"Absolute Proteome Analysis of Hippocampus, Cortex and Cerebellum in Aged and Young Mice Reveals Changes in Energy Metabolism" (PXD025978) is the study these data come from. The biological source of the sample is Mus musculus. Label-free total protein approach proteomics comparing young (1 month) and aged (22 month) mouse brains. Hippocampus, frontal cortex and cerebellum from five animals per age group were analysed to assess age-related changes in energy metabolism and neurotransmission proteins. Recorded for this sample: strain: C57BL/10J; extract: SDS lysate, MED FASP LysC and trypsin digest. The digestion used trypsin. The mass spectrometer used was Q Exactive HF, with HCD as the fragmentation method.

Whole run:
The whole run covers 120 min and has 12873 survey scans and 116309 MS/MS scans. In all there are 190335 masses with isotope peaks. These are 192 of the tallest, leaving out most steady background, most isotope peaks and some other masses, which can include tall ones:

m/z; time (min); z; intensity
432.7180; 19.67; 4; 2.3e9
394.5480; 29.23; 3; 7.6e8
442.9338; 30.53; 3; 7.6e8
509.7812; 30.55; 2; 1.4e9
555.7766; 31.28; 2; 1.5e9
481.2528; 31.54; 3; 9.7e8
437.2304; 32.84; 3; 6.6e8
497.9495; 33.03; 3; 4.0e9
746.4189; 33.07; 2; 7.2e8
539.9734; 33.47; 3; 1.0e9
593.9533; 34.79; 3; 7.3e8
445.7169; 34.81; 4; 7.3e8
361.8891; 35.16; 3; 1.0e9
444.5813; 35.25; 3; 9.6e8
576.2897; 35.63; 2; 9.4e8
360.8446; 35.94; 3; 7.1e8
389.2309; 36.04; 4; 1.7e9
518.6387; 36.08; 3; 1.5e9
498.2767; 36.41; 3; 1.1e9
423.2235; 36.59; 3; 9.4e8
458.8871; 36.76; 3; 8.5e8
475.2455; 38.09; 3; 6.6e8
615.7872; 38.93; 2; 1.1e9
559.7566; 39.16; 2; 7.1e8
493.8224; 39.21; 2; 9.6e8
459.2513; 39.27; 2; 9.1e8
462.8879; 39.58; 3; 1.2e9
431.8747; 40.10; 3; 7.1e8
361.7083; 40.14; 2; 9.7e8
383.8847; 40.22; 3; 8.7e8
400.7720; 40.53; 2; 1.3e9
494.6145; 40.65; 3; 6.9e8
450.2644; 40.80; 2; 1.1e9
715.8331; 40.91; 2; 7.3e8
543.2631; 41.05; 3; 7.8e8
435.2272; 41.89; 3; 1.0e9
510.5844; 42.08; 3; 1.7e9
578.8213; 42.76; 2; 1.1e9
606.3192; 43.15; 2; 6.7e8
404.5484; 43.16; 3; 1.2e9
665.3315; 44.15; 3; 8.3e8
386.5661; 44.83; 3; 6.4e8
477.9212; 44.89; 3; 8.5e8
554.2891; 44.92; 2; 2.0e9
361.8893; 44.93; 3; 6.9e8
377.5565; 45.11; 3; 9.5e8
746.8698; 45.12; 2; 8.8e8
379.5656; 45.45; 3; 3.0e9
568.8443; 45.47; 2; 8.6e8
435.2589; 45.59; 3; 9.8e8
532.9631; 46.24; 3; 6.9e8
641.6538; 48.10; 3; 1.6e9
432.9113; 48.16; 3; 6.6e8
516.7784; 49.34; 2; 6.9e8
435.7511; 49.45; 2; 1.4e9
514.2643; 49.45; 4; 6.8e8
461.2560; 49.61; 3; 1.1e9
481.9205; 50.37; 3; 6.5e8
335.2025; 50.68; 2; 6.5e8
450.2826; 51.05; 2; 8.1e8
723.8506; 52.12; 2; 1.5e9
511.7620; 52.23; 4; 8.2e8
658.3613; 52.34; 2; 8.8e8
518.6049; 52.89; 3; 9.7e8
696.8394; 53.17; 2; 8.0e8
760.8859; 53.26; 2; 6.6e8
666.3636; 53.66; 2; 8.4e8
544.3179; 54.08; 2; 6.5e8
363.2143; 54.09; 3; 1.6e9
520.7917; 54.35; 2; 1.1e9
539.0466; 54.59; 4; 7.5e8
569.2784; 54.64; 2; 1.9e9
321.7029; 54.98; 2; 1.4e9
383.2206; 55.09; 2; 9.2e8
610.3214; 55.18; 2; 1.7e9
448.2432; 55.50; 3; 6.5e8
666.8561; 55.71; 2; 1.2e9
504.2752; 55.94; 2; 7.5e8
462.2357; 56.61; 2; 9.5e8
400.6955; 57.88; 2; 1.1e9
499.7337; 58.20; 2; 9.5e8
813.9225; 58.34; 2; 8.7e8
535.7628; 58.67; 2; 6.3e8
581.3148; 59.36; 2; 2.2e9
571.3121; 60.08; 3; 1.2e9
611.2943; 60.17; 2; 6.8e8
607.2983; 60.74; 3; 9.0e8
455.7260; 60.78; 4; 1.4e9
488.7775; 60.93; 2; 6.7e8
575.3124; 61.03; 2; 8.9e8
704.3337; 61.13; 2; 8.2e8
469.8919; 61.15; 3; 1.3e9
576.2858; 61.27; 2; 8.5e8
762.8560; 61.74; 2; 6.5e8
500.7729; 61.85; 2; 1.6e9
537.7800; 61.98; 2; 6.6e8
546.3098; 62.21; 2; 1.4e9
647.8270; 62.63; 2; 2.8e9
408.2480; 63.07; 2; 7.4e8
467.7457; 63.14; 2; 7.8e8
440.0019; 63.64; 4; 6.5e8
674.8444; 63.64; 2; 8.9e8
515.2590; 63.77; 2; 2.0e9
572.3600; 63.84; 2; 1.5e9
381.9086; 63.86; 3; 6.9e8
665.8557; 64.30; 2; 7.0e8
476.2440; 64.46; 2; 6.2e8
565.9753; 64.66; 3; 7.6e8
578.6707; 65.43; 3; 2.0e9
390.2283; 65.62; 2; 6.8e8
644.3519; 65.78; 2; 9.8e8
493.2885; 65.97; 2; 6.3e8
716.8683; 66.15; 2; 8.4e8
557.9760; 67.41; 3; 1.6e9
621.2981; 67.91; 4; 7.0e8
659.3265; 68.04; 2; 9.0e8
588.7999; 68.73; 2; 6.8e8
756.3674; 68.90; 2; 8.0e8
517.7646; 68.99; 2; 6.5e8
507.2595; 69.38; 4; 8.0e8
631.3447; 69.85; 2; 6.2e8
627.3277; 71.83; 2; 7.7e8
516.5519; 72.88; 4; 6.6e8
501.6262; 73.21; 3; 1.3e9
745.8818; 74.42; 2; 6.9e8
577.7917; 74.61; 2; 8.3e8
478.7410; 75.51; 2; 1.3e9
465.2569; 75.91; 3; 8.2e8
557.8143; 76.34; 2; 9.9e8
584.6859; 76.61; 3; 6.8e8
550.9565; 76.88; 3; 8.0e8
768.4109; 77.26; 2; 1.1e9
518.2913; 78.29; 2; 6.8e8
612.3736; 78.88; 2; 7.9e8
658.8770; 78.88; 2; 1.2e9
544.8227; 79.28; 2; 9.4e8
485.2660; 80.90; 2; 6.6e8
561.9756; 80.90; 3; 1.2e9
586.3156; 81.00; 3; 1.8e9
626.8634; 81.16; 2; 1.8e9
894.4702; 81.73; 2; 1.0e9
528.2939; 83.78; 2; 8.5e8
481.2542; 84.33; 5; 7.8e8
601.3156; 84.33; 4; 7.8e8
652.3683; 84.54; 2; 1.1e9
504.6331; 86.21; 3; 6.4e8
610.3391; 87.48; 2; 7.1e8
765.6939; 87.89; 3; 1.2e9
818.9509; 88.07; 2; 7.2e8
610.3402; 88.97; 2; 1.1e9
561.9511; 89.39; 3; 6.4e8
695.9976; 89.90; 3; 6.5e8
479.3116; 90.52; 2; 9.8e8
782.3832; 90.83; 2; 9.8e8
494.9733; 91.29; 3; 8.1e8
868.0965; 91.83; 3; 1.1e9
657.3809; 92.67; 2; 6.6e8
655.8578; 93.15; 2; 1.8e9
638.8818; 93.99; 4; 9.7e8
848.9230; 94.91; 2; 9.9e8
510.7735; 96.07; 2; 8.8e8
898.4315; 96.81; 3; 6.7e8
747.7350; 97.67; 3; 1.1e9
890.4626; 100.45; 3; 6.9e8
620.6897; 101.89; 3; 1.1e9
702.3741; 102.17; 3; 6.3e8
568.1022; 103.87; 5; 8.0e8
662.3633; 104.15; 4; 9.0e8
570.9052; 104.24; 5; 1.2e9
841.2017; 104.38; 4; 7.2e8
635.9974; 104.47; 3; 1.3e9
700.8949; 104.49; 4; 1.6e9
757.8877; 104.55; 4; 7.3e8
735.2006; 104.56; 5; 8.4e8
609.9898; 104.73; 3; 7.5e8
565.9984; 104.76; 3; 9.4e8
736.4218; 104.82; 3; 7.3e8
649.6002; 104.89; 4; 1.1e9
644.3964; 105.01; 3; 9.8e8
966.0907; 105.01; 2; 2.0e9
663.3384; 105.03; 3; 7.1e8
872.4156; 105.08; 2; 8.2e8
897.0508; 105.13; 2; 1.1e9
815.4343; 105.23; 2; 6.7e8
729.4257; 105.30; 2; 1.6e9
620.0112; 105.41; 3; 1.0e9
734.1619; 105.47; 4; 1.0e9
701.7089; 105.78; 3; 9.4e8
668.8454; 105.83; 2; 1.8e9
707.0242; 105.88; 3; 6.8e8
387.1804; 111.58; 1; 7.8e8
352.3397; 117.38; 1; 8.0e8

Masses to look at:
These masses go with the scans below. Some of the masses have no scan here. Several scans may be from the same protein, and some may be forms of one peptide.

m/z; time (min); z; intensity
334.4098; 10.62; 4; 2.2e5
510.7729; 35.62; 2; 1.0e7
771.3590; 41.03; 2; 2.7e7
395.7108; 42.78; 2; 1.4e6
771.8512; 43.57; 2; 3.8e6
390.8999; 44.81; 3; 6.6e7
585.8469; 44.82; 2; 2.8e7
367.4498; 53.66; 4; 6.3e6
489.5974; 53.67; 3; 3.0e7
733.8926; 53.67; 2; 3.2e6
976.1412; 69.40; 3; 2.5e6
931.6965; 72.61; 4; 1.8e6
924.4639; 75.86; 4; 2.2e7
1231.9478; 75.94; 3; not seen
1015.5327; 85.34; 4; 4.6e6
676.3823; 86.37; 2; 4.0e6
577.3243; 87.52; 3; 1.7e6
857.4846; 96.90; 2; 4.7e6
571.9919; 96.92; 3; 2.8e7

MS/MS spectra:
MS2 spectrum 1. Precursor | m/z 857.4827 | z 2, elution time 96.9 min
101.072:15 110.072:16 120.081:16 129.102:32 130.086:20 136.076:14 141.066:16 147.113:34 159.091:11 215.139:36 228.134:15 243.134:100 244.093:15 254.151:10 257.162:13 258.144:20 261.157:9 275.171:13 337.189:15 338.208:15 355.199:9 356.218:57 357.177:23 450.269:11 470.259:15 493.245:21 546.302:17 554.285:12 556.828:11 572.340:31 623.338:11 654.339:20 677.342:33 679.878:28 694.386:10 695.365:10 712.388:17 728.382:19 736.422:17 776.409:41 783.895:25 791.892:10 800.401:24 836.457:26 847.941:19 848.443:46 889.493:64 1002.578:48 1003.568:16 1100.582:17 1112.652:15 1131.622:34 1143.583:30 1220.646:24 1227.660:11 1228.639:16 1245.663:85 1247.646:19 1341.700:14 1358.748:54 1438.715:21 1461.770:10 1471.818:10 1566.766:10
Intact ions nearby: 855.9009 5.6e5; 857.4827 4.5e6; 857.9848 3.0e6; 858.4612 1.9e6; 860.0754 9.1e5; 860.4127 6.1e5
Suggested sequence: ELIINEILVMRENK (99%)
Protein: Serine/threonine-protein kinase PAK 1 (Pak1, O88643) (or a close relative)
Identified fragments: y1-H2O 129.102, y1-NH3 130.086, y1 147.113, a2 215.139, IN internal 228.134, b2 243.134, NE internal 244.093, y2 261.157, b3-H2O 338.208, b3 356.218, INE internal 357.177, IINE internal 470.259, y4 546.302, y10(2+) 623.338, y5 677.342, y11(2+) 679.878, b6-NH3 695.365, b6 712.388, y12(2+) 736.422, y6 776.409, y7 889.493, y8 1002.578, y9 1131.622, y10-H2O 1227.660, y10-NH3 1228.639, y10 1245.663, y11 1358.748

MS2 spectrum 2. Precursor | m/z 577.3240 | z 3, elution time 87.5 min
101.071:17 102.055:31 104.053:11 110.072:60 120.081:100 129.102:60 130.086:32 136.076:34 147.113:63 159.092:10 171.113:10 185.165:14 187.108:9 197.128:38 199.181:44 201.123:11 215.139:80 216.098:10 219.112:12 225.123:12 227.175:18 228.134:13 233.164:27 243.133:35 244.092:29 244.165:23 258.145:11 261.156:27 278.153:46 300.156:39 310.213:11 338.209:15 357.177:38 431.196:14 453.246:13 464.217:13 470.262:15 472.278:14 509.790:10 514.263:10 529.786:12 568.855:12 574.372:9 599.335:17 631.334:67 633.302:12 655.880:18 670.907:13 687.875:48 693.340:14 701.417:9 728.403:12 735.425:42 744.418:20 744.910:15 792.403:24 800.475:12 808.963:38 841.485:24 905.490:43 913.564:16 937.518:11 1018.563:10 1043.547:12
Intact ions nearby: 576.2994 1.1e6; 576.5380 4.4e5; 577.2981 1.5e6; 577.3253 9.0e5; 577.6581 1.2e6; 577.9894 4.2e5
Relative to scan 1, this peptide measures about 16.00 Da heavier. Recurring here: scan 1's b2, y1 and y2. Shifted by that mass, divided by the ion's charge: that scan's y5 to 693.340, y6 to 792.403, y7 to 905.490, y8 to 1018.563, y10(2+) to 631.334.
Suggested sequence: ELIINEILVM[Oxidation]RENK (99%)
Protein: Serine/threonine-protein kinase PAK 1 (Pak1, O88643) (or a close relative)
Identified fragments: a1 102.055, imm(M) 104.053, y1-H2O 129.102, y1-NH3 130.086, y1 147.113, a2 215.139, b2-H2O 225.123, b2 243.133, y2 261.156, b3-H2O 338.209, INE internal 357.177, y7(2+) 453.246, IINE internal 470.262, y8(2+) 509.790, y10-CH4SO(2+) 599.335, y10(2+) 631.334, y11-CH4SO(2+) 655.880, y11(2+) 687.875, y5 693.340, y6-CH4SO 728.403, y12(2+) 744.418, y6 792.403, y7-CH4SO 841.485, y7 905.490, y8 1018.563

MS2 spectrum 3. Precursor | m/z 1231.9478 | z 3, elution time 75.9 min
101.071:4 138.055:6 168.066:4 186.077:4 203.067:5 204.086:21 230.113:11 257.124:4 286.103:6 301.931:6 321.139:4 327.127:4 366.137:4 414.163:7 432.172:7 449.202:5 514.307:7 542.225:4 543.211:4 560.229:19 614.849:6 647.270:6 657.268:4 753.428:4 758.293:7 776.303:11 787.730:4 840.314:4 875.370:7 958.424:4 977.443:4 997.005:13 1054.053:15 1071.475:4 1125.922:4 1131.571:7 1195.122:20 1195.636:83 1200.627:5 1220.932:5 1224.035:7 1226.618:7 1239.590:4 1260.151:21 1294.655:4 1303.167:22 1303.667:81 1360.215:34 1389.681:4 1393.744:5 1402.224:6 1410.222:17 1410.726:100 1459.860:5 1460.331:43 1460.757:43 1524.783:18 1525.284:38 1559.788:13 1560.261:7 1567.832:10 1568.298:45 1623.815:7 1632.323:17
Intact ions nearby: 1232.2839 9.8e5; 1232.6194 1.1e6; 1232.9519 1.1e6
Suggested sequence: SDTQQSEVTLSEPSVLSSTSQFQAEPVEGRRVSK (90%)
Protein: Isoform 3 of Ankyrin-2 (Ank2, Q8C8R3-3) (or a close relative)
Identified fragments: imm(Q) 101.071, b2 203.067, b3-H2O 286.103, b4-H2O 414.163, b4 432.172, y9(2+) 514.307, b5-H2O 542.225, b5-NH3 543.211, b5 560.229, b6 647.270, b7-H2O 758.293, b7 776.303, b8 875.370, b9-H2O 958.424, y18(2+) 997.005, b10-H2O 1071.475, y22(2+) 1195.122, y24-NH3(2+) 1294.655, y24(2+) 1303.167, y26(2+) 1410.222, y29(2+) 1567.832

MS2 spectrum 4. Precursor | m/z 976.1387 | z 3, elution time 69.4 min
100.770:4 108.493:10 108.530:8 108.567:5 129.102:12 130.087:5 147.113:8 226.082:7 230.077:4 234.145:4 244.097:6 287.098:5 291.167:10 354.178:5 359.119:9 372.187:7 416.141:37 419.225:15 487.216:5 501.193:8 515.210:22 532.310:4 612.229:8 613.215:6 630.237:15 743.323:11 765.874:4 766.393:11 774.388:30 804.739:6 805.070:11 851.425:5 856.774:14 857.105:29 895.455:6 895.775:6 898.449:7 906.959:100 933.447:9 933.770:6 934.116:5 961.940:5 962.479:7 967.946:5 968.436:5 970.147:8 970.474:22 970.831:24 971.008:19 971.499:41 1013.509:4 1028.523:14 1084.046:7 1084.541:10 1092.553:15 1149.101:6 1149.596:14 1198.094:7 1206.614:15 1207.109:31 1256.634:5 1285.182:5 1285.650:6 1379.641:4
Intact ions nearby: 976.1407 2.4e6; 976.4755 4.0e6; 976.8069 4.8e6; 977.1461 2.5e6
Suggested sequence: unknown

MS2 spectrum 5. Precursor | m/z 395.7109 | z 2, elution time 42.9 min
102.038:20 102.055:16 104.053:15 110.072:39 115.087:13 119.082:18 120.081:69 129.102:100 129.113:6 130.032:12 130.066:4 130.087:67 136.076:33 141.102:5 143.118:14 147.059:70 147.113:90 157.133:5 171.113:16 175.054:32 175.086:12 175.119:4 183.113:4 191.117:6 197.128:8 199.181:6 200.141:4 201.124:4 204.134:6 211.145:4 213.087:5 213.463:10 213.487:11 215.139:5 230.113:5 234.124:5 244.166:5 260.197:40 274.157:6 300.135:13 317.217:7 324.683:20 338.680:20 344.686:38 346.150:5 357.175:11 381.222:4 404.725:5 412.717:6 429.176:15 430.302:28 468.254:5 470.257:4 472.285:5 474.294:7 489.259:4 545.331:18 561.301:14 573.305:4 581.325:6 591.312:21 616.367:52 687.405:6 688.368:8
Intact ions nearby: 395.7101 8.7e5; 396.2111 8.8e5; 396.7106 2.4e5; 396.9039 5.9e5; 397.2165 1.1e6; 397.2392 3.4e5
Suggested sequence: CAADLGLK (99%)
Protein: Adenosine 5'-monophosphoramidase HINT1 (Hint1, P70349)
Identified fragments: y1-H2O 129.102, y1-NH3 130.087, a2 147.059, y1 147.113, b2 175.054, y2 260.197, y3 317.217, ADLG internal 357.175, y4 430.302, y5 545.331, y6 616.367, y7 687.405

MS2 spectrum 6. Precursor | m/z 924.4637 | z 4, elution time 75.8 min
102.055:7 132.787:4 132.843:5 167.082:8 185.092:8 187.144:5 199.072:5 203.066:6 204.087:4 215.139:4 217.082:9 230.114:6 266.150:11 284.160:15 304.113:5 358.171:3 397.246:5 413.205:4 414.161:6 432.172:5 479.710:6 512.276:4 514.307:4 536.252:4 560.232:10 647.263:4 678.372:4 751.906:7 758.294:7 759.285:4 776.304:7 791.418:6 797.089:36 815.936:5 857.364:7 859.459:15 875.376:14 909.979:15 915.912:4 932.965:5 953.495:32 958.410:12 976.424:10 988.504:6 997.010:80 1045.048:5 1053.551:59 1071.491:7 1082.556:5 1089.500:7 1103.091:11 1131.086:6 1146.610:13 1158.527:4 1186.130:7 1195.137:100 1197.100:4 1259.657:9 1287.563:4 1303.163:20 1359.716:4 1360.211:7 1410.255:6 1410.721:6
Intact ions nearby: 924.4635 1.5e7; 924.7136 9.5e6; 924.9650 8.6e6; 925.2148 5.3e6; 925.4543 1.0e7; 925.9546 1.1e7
Suggested sequence: SDTQQSEVTLSEPSVLSSTSQFQAEPVEGRRVSK via the M+1 peak (99%)
Protein: Isoform 3 of Ankyrin-2 (Ank2, Q8C8R3-3) (or a close relative)
Identified fragments: imm(E) 102.055, PS-H2O internal 167.082, PS internal 185.092, TL-CO internal 187.144, DT-H2O internal 199.072, b2 203.066, TL internal 215.139, DT internal 217.082, TQ internal 230.114, PSV-H2O internal 266.150, PSV internal 284.160, b3 304.113, TQQ internal 358.171, PSVL internal 397.246, EPSV internal 413.205, b4-H2O 414.161, b4 432.172, y9(2+) 514.307, b5 560.232, b6 647.263, y12(2+) 678.372, y13(2+) 751.906, b7-H2O 758.294, b7-NH3 759.285, b7 776.304, y22(3+) 797.089, y14(2+) 815.936, b8-H2O 857.364, y15(2+) 859.459, b8 875.376, y16(2+) 909.979, y17(2+) 953.495, b9-H2O 958.410, b9 976.424, y18-NH3(2+) 988.504, y18(2+) 997.010, y19-NH3(2+) 1045.048, y19(2+) 1053.551, b10-H2O 1071.491, b10 1089.500, y20(2+) 1103.091, y21(2+) 1146.610, b11-H2O 1158.527, y22-H2O(2+) 1186.130, y22(2+) 1195.137, y23(2+) 1259.657, b12-H2O 1287.563, y24(2+) 1303.163, y25(2+) 1359.716, y25(2+)+i 1360.211, y26(2+) 1410.255

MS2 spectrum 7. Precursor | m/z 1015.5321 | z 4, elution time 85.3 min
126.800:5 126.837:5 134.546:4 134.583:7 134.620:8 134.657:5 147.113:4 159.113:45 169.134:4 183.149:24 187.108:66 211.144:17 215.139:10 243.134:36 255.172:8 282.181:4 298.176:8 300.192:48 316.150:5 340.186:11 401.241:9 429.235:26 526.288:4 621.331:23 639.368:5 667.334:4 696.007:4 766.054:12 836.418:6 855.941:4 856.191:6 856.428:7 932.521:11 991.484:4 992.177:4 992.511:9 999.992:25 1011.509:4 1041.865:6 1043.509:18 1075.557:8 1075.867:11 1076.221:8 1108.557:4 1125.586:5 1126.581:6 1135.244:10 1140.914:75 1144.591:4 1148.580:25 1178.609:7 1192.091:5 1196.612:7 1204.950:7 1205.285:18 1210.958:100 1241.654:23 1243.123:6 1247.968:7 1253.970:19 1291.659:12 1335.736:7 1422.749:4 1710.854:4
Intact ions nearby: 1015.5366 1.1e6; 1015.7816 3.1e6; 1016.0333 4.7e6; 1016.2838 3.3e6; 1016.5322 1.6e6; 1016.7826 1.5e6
Suggested sequence: SVIEPLPVTPTRDVATSPISPTENNTTPPDALTRNTEK (90%)
Protein: Serine/threonine-protein kinase PAK 1 (Pak1, O88643)
Identified fragments: y1 147.113, a2 159.113, PL-CO internal 183.149, b2 187.108, PL internal 211.144, LT internal 215.139, IE internal 243.134, b3-H2O 282.181, PVT internal 298.176, b3 300.192, IEP internal 340.186, a4 401.241, b4 429.235, b5 526.288, y11(2+) 621.331, b6 639.368, y19(3+) 696.007, y21(3+) 766.054, y15(2+) 836.418, y8 932.521, y18-NH3(2+) 991.484, y18(2+) 999.992, y29(3+) 1041.865, y19(2+) 1043.509, y31(3+) 1108.557, y10-H2O 1126.581, y32(3+) 1140.914, y10 1144.591, y21(2+) 1148.580, y33(3+) 1178.609, y22(2+) 1192.091, y34(3+) 1210.958, y11 1241.654, y35(3+) 1253.970, y36(3+) 1291.659, y32(2+) 1710.854

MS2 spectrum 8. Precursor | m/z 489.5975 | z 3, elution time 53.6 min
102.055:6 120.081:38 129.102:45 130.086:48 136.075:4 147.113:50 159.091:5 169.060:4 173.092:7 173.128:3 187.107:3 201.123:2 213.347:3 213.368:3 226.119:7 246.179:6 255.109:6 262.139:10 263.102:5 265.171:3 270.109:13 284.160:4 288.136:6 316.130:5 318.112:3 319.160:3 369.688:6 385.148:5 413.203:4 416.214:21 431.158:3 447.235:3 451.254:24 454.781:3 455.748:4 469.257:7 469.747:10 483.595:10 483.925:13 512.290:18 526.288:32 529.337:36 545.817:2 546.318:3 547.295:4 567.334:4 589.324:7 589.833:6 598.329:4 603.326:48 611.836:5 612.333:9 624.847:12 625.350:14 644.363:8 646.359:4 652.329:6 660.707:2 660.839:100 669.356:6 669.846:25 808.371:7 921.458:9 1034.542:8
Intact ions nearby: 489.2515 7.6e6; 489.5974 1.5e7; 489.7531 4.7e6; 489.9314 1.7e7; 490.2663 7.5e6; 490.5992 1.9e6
Suggested sequence: DRFYRSILPGDK (99%)
Protein: Serine/threonine-protein kinase PAK 1 (Pak1, O88643)
Identified fragments: imm(F) 120.081, y1-H2O 129.102, y1-NH3 130.086, imm(Y) 136.075, y1 147.113, SI-CO internal 173.128, SI internal 201.123, b2-NH3 255.109, y2 262.139, PGD internal 270.109, y3 319.160, b5(2+) 369.688, b6(2+) 413.203, y4 416.214, y11(3+) 451.254, b7(2+) 469.747, p-H2O(3+) 483.595, p-NH3(3+) 483.925, b8(2+) 526.288, y10-H2O(2+) 589.324, y10(2+) 598.329, b10(2+) 603.326, y6-NH3 625.350, b11-NH3(2+) 652.329, b11(2+) 660.839, b6-NH3 808.371, b7-NH3 921.458, b8-NH3 1034.542

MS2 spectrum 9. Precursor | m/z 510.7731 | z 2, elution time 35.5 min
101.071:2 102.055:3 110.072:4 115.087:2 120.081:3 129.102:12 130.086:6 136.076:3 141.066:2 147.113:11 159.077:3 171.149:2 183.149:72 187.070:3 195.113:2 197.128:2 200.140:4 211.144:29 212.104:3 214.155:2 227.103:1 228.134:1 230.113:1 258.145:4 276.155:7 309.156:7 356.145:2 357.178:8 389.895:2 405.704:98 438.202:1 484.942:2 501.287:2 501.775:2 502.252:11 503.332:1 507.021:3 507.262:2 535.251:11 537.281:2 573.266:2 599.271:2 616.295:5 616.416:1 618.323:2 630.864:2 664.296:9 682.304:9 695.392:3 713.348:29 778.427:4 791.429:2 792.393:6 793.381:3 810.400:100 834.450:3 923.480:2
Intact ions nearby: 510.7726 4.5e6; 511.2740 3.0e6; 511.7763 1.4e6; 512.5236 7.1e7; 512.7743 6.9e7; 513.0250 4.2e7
Suggested sequence: PLPPNPEEK (99%)
Protein: Serine/threonine-protein kinase PAK 1 (Pak1, O88643)
Identified fragments: imm(E) 102.055, y1-H2O 129.102, y1-NH3 130.086, y1 147.113, a2 183.149, PP internal 195.113, b2 211.144, PN internal 212.104, PE internal 227.103, y2-H2O 258.145, y2 276.155, PPN internal 309.156, PEE internal 356.145, y6(2+) 357.178, y7(2+) 405.704, PNPE internal 438.202, b5-H2O 501.287, y4 502.252, PPNPE internal 535.251, y5-NH3 599.271, y5 616.295, PPNPEE internal 664.296, y6 713.348, y7-H2O 792.393, y7-NH3 793.381, y7 810.400, y8 923.480

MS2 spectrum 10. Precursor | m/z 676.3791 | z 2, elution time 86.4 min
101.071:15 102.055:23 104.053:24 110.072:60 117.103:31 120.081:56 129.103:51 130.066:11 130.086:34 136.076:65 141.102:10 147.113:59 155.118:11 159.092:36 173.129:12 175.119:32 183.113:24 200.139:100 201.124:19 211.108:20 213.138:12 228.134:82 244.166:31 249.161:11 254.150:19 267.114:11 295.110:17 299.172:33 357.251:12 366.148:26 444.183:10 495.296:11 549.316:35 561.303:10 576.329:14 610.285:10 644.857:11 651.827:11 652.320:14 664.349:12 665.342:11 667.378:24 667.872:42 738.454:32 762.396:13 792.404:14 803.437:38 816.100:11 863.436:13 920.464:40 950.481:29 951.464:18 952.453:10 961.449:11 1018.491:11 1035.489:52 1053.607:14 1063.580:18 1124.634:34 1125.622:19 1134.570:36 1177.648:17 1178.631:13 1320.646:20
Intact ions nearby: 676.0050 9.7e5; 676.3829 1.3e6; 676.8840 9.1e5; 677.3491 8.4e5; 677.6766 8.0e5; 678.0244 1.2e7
Suggested sequence: LSAIFRDFLNR (95%)
Protein: a variant or close relative of Serine/threonine-protein kinase PAK 1 (Pak1, O88643)
Identified fragments: imm(F) 120.081, a2 173.129, y1 175.119, b2-H2O 183.113, b2 201.124, a3 244.166, b3-H2O 254.150, y4 549.316, y9(2+) 576.329, y5 664.349, p-H2O(2+) 667.378, p-NH3(2+) 667.872, b7 803.437, y7-NH3 950.481, b9 1063.580, b10 1177.648
Apparently also in the isolation window: VQAMYIWVDGTGEGLRCK [z=3] - y1 147.113, b2 228.134, b3 299.172, y7 762.396, y9 920.464, y10 1035.489, y12 1320.646

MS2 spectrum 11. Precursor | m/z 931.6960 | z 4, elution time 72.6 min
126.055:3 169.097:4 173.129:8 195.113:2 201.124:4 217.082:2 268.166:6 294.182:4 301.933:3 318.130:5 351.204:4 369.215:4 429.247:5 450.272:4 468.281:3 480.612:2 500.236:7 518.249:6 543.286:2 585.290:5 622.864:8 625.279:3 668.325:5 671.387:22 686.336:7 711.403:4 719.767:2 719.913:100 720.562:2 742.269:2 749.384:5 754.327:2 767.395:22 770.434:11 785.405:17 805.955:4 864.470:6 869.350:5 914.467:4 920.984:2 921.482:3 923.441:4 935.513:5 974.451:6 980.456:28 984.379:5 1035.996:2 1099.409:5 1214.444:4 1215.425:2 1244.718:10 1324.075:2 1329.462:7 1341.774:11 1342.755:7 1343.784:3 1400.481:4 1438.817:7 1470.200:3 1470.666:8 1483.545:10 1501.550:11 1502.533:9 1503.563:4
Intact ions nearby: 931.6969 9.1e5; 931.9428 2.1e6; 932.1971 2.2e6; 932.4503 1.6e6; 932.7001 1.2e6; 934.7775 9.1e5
Suggested sequence: TVSETPAVPPVSEDEDDDDDATPPPVIAPRPEHTK (90%)
Protein: a variant or close relative of Serine/threonine-protein kinase PAK 1 (Pak1, O88643)
Identified fragments: PA internal 169.097, a2 173.129, PP internal 195.113, b2 201.124, SE internal 217.082, PAV internal 268.166, VPP internal 294.182, SET internal 318.130, TPAV internal 369.215, b5-H2O 500.236, b5 518.249, y11(2+) 622.864, b7-H2O 668.325, y12(2+) 671.387, b7 686.336, y13-NH3(2+) 711.403, y13(2+) 719.913, b8-H2O 767.395, y14(2+) 770.434, b8 785.405, y15(2+) 805.955, y7 864.470, y17(2+) 920.984, y17(2+)+i 921.482, y8 935.513, y27(3+) 980.456, y19(2+) 1035.996, y11 1244.718, y12 1341.774, y13 1438.817, y27(2+) 1470.200

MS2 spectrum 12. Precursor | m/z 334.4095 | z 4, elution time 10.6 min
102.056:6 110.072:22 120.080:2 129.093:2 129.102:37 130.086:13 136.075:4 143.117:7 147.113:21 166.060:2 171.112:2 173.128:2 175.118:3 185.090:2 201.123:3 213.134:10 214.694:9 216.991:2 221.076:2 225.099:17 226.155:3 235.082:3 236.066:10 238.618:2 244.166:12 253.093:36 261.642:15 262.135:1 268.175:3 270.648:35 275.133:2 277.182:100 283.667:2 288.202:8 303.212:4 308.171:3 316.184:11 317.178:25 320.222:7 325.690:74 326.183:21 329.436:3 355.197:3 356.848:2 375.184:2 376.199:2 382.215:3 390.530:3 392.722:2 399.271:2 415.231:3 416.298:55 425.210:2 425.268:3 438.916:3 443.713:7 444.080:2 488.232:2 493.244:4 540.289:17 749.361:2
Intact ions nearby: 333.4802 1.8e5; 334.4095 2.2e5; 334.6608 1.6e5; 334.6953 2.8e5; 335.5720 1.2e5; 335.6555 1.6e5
Suggested sequence: TTM[Oxidation]VHGERMEK (90%)
Protein: Isoform 3 of Ankyrin-2 (Ank2, Q8C8R3-3) (or a close relative)
Identified fragments: imm(E) 102.056, imm(H) 110.072, y1-H2O 129.102, y1-NH3 130.086, y1 147.113, b2-H2O 185.090, y6(2+) 375.184, y7(2+) 443.713, y8(2+) 493.244, y6 749.361

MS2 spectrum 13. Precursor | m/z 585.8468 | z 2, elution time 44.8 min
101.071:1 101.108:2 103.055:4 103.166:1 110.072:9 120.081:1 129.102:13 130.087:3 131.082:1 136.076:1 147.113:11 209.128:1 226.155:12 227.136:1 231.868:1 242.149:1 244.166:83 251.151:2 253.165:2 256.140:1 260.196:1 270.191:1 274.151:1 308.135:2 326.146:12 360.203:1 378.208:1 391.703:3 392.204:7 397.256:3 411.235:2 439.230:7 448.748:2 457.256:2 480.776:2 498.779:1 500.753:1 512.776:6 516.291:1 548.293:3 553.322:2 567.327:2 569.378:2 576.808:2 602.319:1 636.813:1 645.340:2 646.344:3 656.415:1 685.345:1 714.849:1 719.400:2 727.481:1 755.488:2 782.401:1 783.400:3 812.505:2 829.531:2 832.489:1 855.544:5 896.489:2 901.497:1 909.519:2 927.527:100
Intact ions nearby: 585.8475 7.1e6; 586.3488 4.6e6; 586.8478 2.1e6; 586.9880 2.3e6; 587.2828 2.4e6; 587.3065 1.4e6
Suggested sequence: LRSIVSVGDPK (99%)
Protein: Serine/threonine-protein kinase PAK 1 (Pak1, O88643) (or a close relative)
Identified fragments: imm(K) 101.108, y1-H2O 129.102, y1-NH3 130.087, y1 147.113, y2-H2O 226.155, y2-NH3 227.136, y2 244.166, b2-NH3 253.165, b2 270.191, b5 569.378, y6 602.319, b6 656.415, a7 727.481, b7 755.488, b8 812.505, y9 901.497, b9-H2O 909.519, b9 927.527

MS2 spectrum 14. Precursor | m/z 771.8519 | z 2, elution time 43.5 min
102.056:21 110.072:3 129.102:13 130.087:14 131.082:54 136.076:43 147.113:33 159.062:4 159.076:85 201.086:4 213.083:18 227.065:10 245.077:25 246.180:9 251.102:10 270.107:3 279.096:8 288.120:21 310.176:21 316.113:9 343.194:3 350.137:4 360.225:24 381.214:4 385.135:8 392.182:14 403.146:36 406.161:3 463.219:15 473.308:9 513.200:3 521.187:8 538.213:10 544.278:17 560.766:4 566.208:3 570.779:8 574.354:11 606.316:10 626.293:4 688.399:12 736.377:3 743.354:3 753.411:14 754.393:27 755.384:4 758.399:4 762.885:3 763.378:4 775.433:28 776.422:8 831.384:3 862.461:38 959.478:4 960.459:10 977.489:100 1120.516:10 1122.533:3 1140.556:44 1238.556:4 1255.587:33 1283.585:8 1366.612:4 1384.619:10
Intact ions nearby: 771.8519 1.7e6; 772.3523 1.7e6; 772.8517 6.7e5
Suggested sequence: SAEDYN[Deamidated]SSNTLNVK (99%)
Protein: Serine/threonine-protein kinase PAK 1 (Pak1, O88643)
Identified fragments: imm(E) 102.056, y1-H2O 129.102, y1-NH3 130.087, a2 131.082, imm(Y) 136.076, y1 147.113, b2 159.076, AE internal 201.086, ED-H2O internal 227.065, ED internal 245.077, y2 246.180, DY-CO internal 251.102, b3-H2O 270.107, DY internal 279.096, b3 288.120, AED internal 316.113, y3-NH3 343.194, y3 360.225, b4-H2O 385.135, b4 403.146, y4 473.308, a5 538.213, b5 566.208, y10(2+) 570.779, y5 574.354, y6 688.399, y7-NH3 758.399, y7 775.433, y8 862.461, y9-H2O 959.478, y9-NH3 960.459, y9 977.489, y10-H2O 1122.533, y10 1140.556, y11-NH3 1238.556, y11 1255.587, y12-H2O 1366.612, y12 1384.619

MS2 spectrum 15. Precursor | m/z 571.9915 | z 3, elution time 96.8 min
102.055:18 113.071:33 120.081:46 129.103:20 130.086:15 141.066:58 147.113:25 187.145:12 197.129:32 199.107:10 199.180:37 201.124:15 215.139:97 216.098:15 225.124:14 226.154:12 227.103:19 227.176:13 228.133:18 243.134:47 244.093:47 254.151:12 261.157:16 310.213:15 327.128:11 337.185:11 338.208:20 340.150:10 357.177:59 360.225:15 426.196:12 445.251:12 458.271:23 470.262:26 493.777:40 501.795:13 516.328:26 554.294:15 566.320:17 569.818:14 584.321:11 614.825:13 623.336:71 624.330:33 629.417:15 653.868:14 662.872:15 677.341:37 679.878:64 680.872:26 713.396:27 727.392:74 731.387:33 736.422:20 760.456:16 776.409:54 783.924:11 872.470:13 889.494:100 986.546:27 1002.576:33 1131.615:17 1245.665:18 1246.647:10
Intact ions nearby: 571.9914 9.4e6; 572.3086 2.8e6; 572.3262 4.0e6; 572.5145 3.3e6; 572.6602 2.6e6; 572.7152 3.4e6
The same neutral mass as scan 1, at another charge and at about the same time. Recurring here: that scan's y6, y7, y8, y9, y10, y10(2+), y11(2+) and y12(2+).
Suggested sequence: ELIINEILVMRENK (99%)
Protein: Serine/threonine-protein kinase PAK 1 (Pak1, O88643) (or a close relative)
Identified fragments: a1 102.055, y1-H2O 129.103, y1-NH3 130.086, y1 147.113, LI-CO internal 199.180, a2 215.139, NE-CO internal 216.098, b2-H2O 225.124, LI internal 227.176, IN internal 228.133, b2 243.134, NE internal 244.093, y2 261.157, b3-H2O 338.208, INE internal 357.177, y7(2+) 445.251, IINE internal 470.262, y8(2+) 501.795, y9(2+) 566.320, y10-NH3(2+) 614.825, y10(2+) 623.336, y5 677.341, y11(2+) 679.878, y12(2+) 736.422, y6 776.409, y7-NH3 872.470, y7 889.494, y8 1002.576, y9 1131.615, y10 1245.665

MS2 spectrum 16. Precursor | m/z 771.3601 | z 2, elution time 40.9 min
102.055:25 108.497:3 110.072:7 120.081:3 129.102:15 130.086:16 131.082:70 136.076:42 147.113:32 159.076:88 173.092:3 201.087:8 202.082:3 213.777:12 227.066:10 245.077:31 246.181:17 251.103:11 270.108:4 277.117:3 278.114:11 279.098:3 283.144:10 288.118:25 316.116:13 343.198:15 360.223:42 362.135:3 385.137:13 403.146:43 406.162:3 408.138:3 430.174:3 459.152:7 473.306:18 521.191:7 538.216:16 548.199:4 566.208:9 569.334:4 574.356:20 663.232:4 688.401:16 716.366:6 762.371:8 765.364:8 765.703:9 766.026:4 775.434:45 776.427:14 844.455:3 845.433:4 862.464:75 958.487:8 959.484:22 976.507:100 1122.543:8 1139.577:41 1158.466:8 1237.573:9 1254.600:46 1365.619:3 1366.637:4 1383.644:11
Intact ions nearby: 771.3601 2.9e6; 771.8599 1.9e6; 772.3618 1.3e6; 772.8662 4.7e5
Against scan 14, the neutral mass is about 0.98 Da lighter. Recurring here: scan 14's y1, y2, y3, y4, y5, y6, y7 and y8. Shifted by that mass: that scan's y9 to 976.507, y10 to 1139.577, y11 to 1254.600, y12 to 1383.644.
Suggested sequence: SAEDYNSSNTLNVK (99%)
Protein: Serine/threonine-protein kinase PAK 1 (Pak1, O88643)
Identified fragments: imm(E) 102.055, y1-H2O 129.102, y1-NH3 130.086, a2 131.082, imm(Y) 136.076, y1 147.113, b2 159.076, AE-CO internal 173.092, AE internal 201.087, NS internal 202.082, ED-H2O internal 227.066, ED internal 245.077, y2 246.181, DY-CO internal 251.103, b3-H2O 270.108, YN internal 278.114, DY internal 279.098, b3 288.118, AED internal 316.116, y3-NH3 343.198, y3 360.223, b4-H2O 385.137, b4 403.146, EDY internal 408.138, y4 473.306, a5 538.216, b5-H2O 548.199, b5 566.208, y5 574.356, b6-NH3 663.232, y6 688.401, y7 775.434, y8-H2O 844.455, y8-NH3 845.433, y8 862.464, y9-H2O 958.487, y9-NH3 959.484, y9 976.507, y10-NH3 1122.543, y10 1139.577, y11-NH3 1237.573, y11 1254.600, y12-H2O 1365.619, y12 1383.644

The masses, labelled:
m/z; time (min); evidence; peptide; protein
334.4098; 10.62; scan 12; TTM[Oxidation]VHGERMEK; Ank2 (or a close relative)
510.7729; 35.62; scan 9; PLPPNPEEK; Pak1
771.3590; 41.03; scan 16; SAEDYNSSNTLNVK; Pak1
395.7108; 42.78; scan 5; CAADLGLK; Hint1
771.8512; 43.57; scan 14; SAEDYN[Deamidated]SSNTLNVK; Pak1
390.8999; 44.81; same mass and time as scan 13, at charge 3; LRSIVSVGDPK; Pak1 (or a close relative)
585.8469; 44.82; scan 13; LRSIVSVGDPK; Pak1 (or a close relative)
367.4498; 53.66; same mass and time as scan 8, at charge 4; DRFYRSILPGDK; Pak1
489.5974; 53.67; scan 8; DRFYRSILPGDK; Pak1
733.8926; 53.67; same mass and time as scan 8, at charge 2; DRFYRSILPGDK; Pak1
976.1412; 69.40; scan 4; unknown; -
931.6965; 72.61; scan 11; TVSETPAVPPVSEDEDDDDDATPPPVIAPRPEHTK; a variant or close relative of Pak1
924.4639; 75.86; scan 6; SDTQQSEVTLSEPSVLSSTSQFQAEPVEGRRVSK via the M+1 peak; Ank2 (or a close relative)
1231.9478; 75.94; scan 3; SDTQQSEVTLSEPSVLSSTSQFQAEPVEGRRVSK; Ank2 (or a close relative)
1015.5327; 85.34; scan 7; SVIEPLPVTPTRDVATSPISPTENNTTPPDALTRNTEK; Pak1
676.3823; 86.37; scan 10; LSAIFRDFLNR; a variant or close relative of Pak1
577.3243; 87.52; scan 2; ELIINEILVM[Oxidation]RENK; Pak1 (or a close relative)
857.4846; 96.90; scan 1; ELIINEILVMRENK; Pak1 (or a close relative)
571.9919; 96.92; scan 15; ELIINEILVMRENK; Pak1 (or a close relative)

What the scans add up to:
- Scans 1, 2, 7, 8, 9, 10, 11, 13, 14, 15 and 16: 8 peptides of Serine/threonine-protein kinase PAK 1 (Pak1, O88643) or of its close relatives.
- Scans 3, 6 and 12: 2 peptides of Isoform 3 of Ankyrin-2 (Ank2, Q8C8R3-3). These scans cover residues 979-1012 and 1016-1026 of its 1050 residues. Each could also come from a close relative.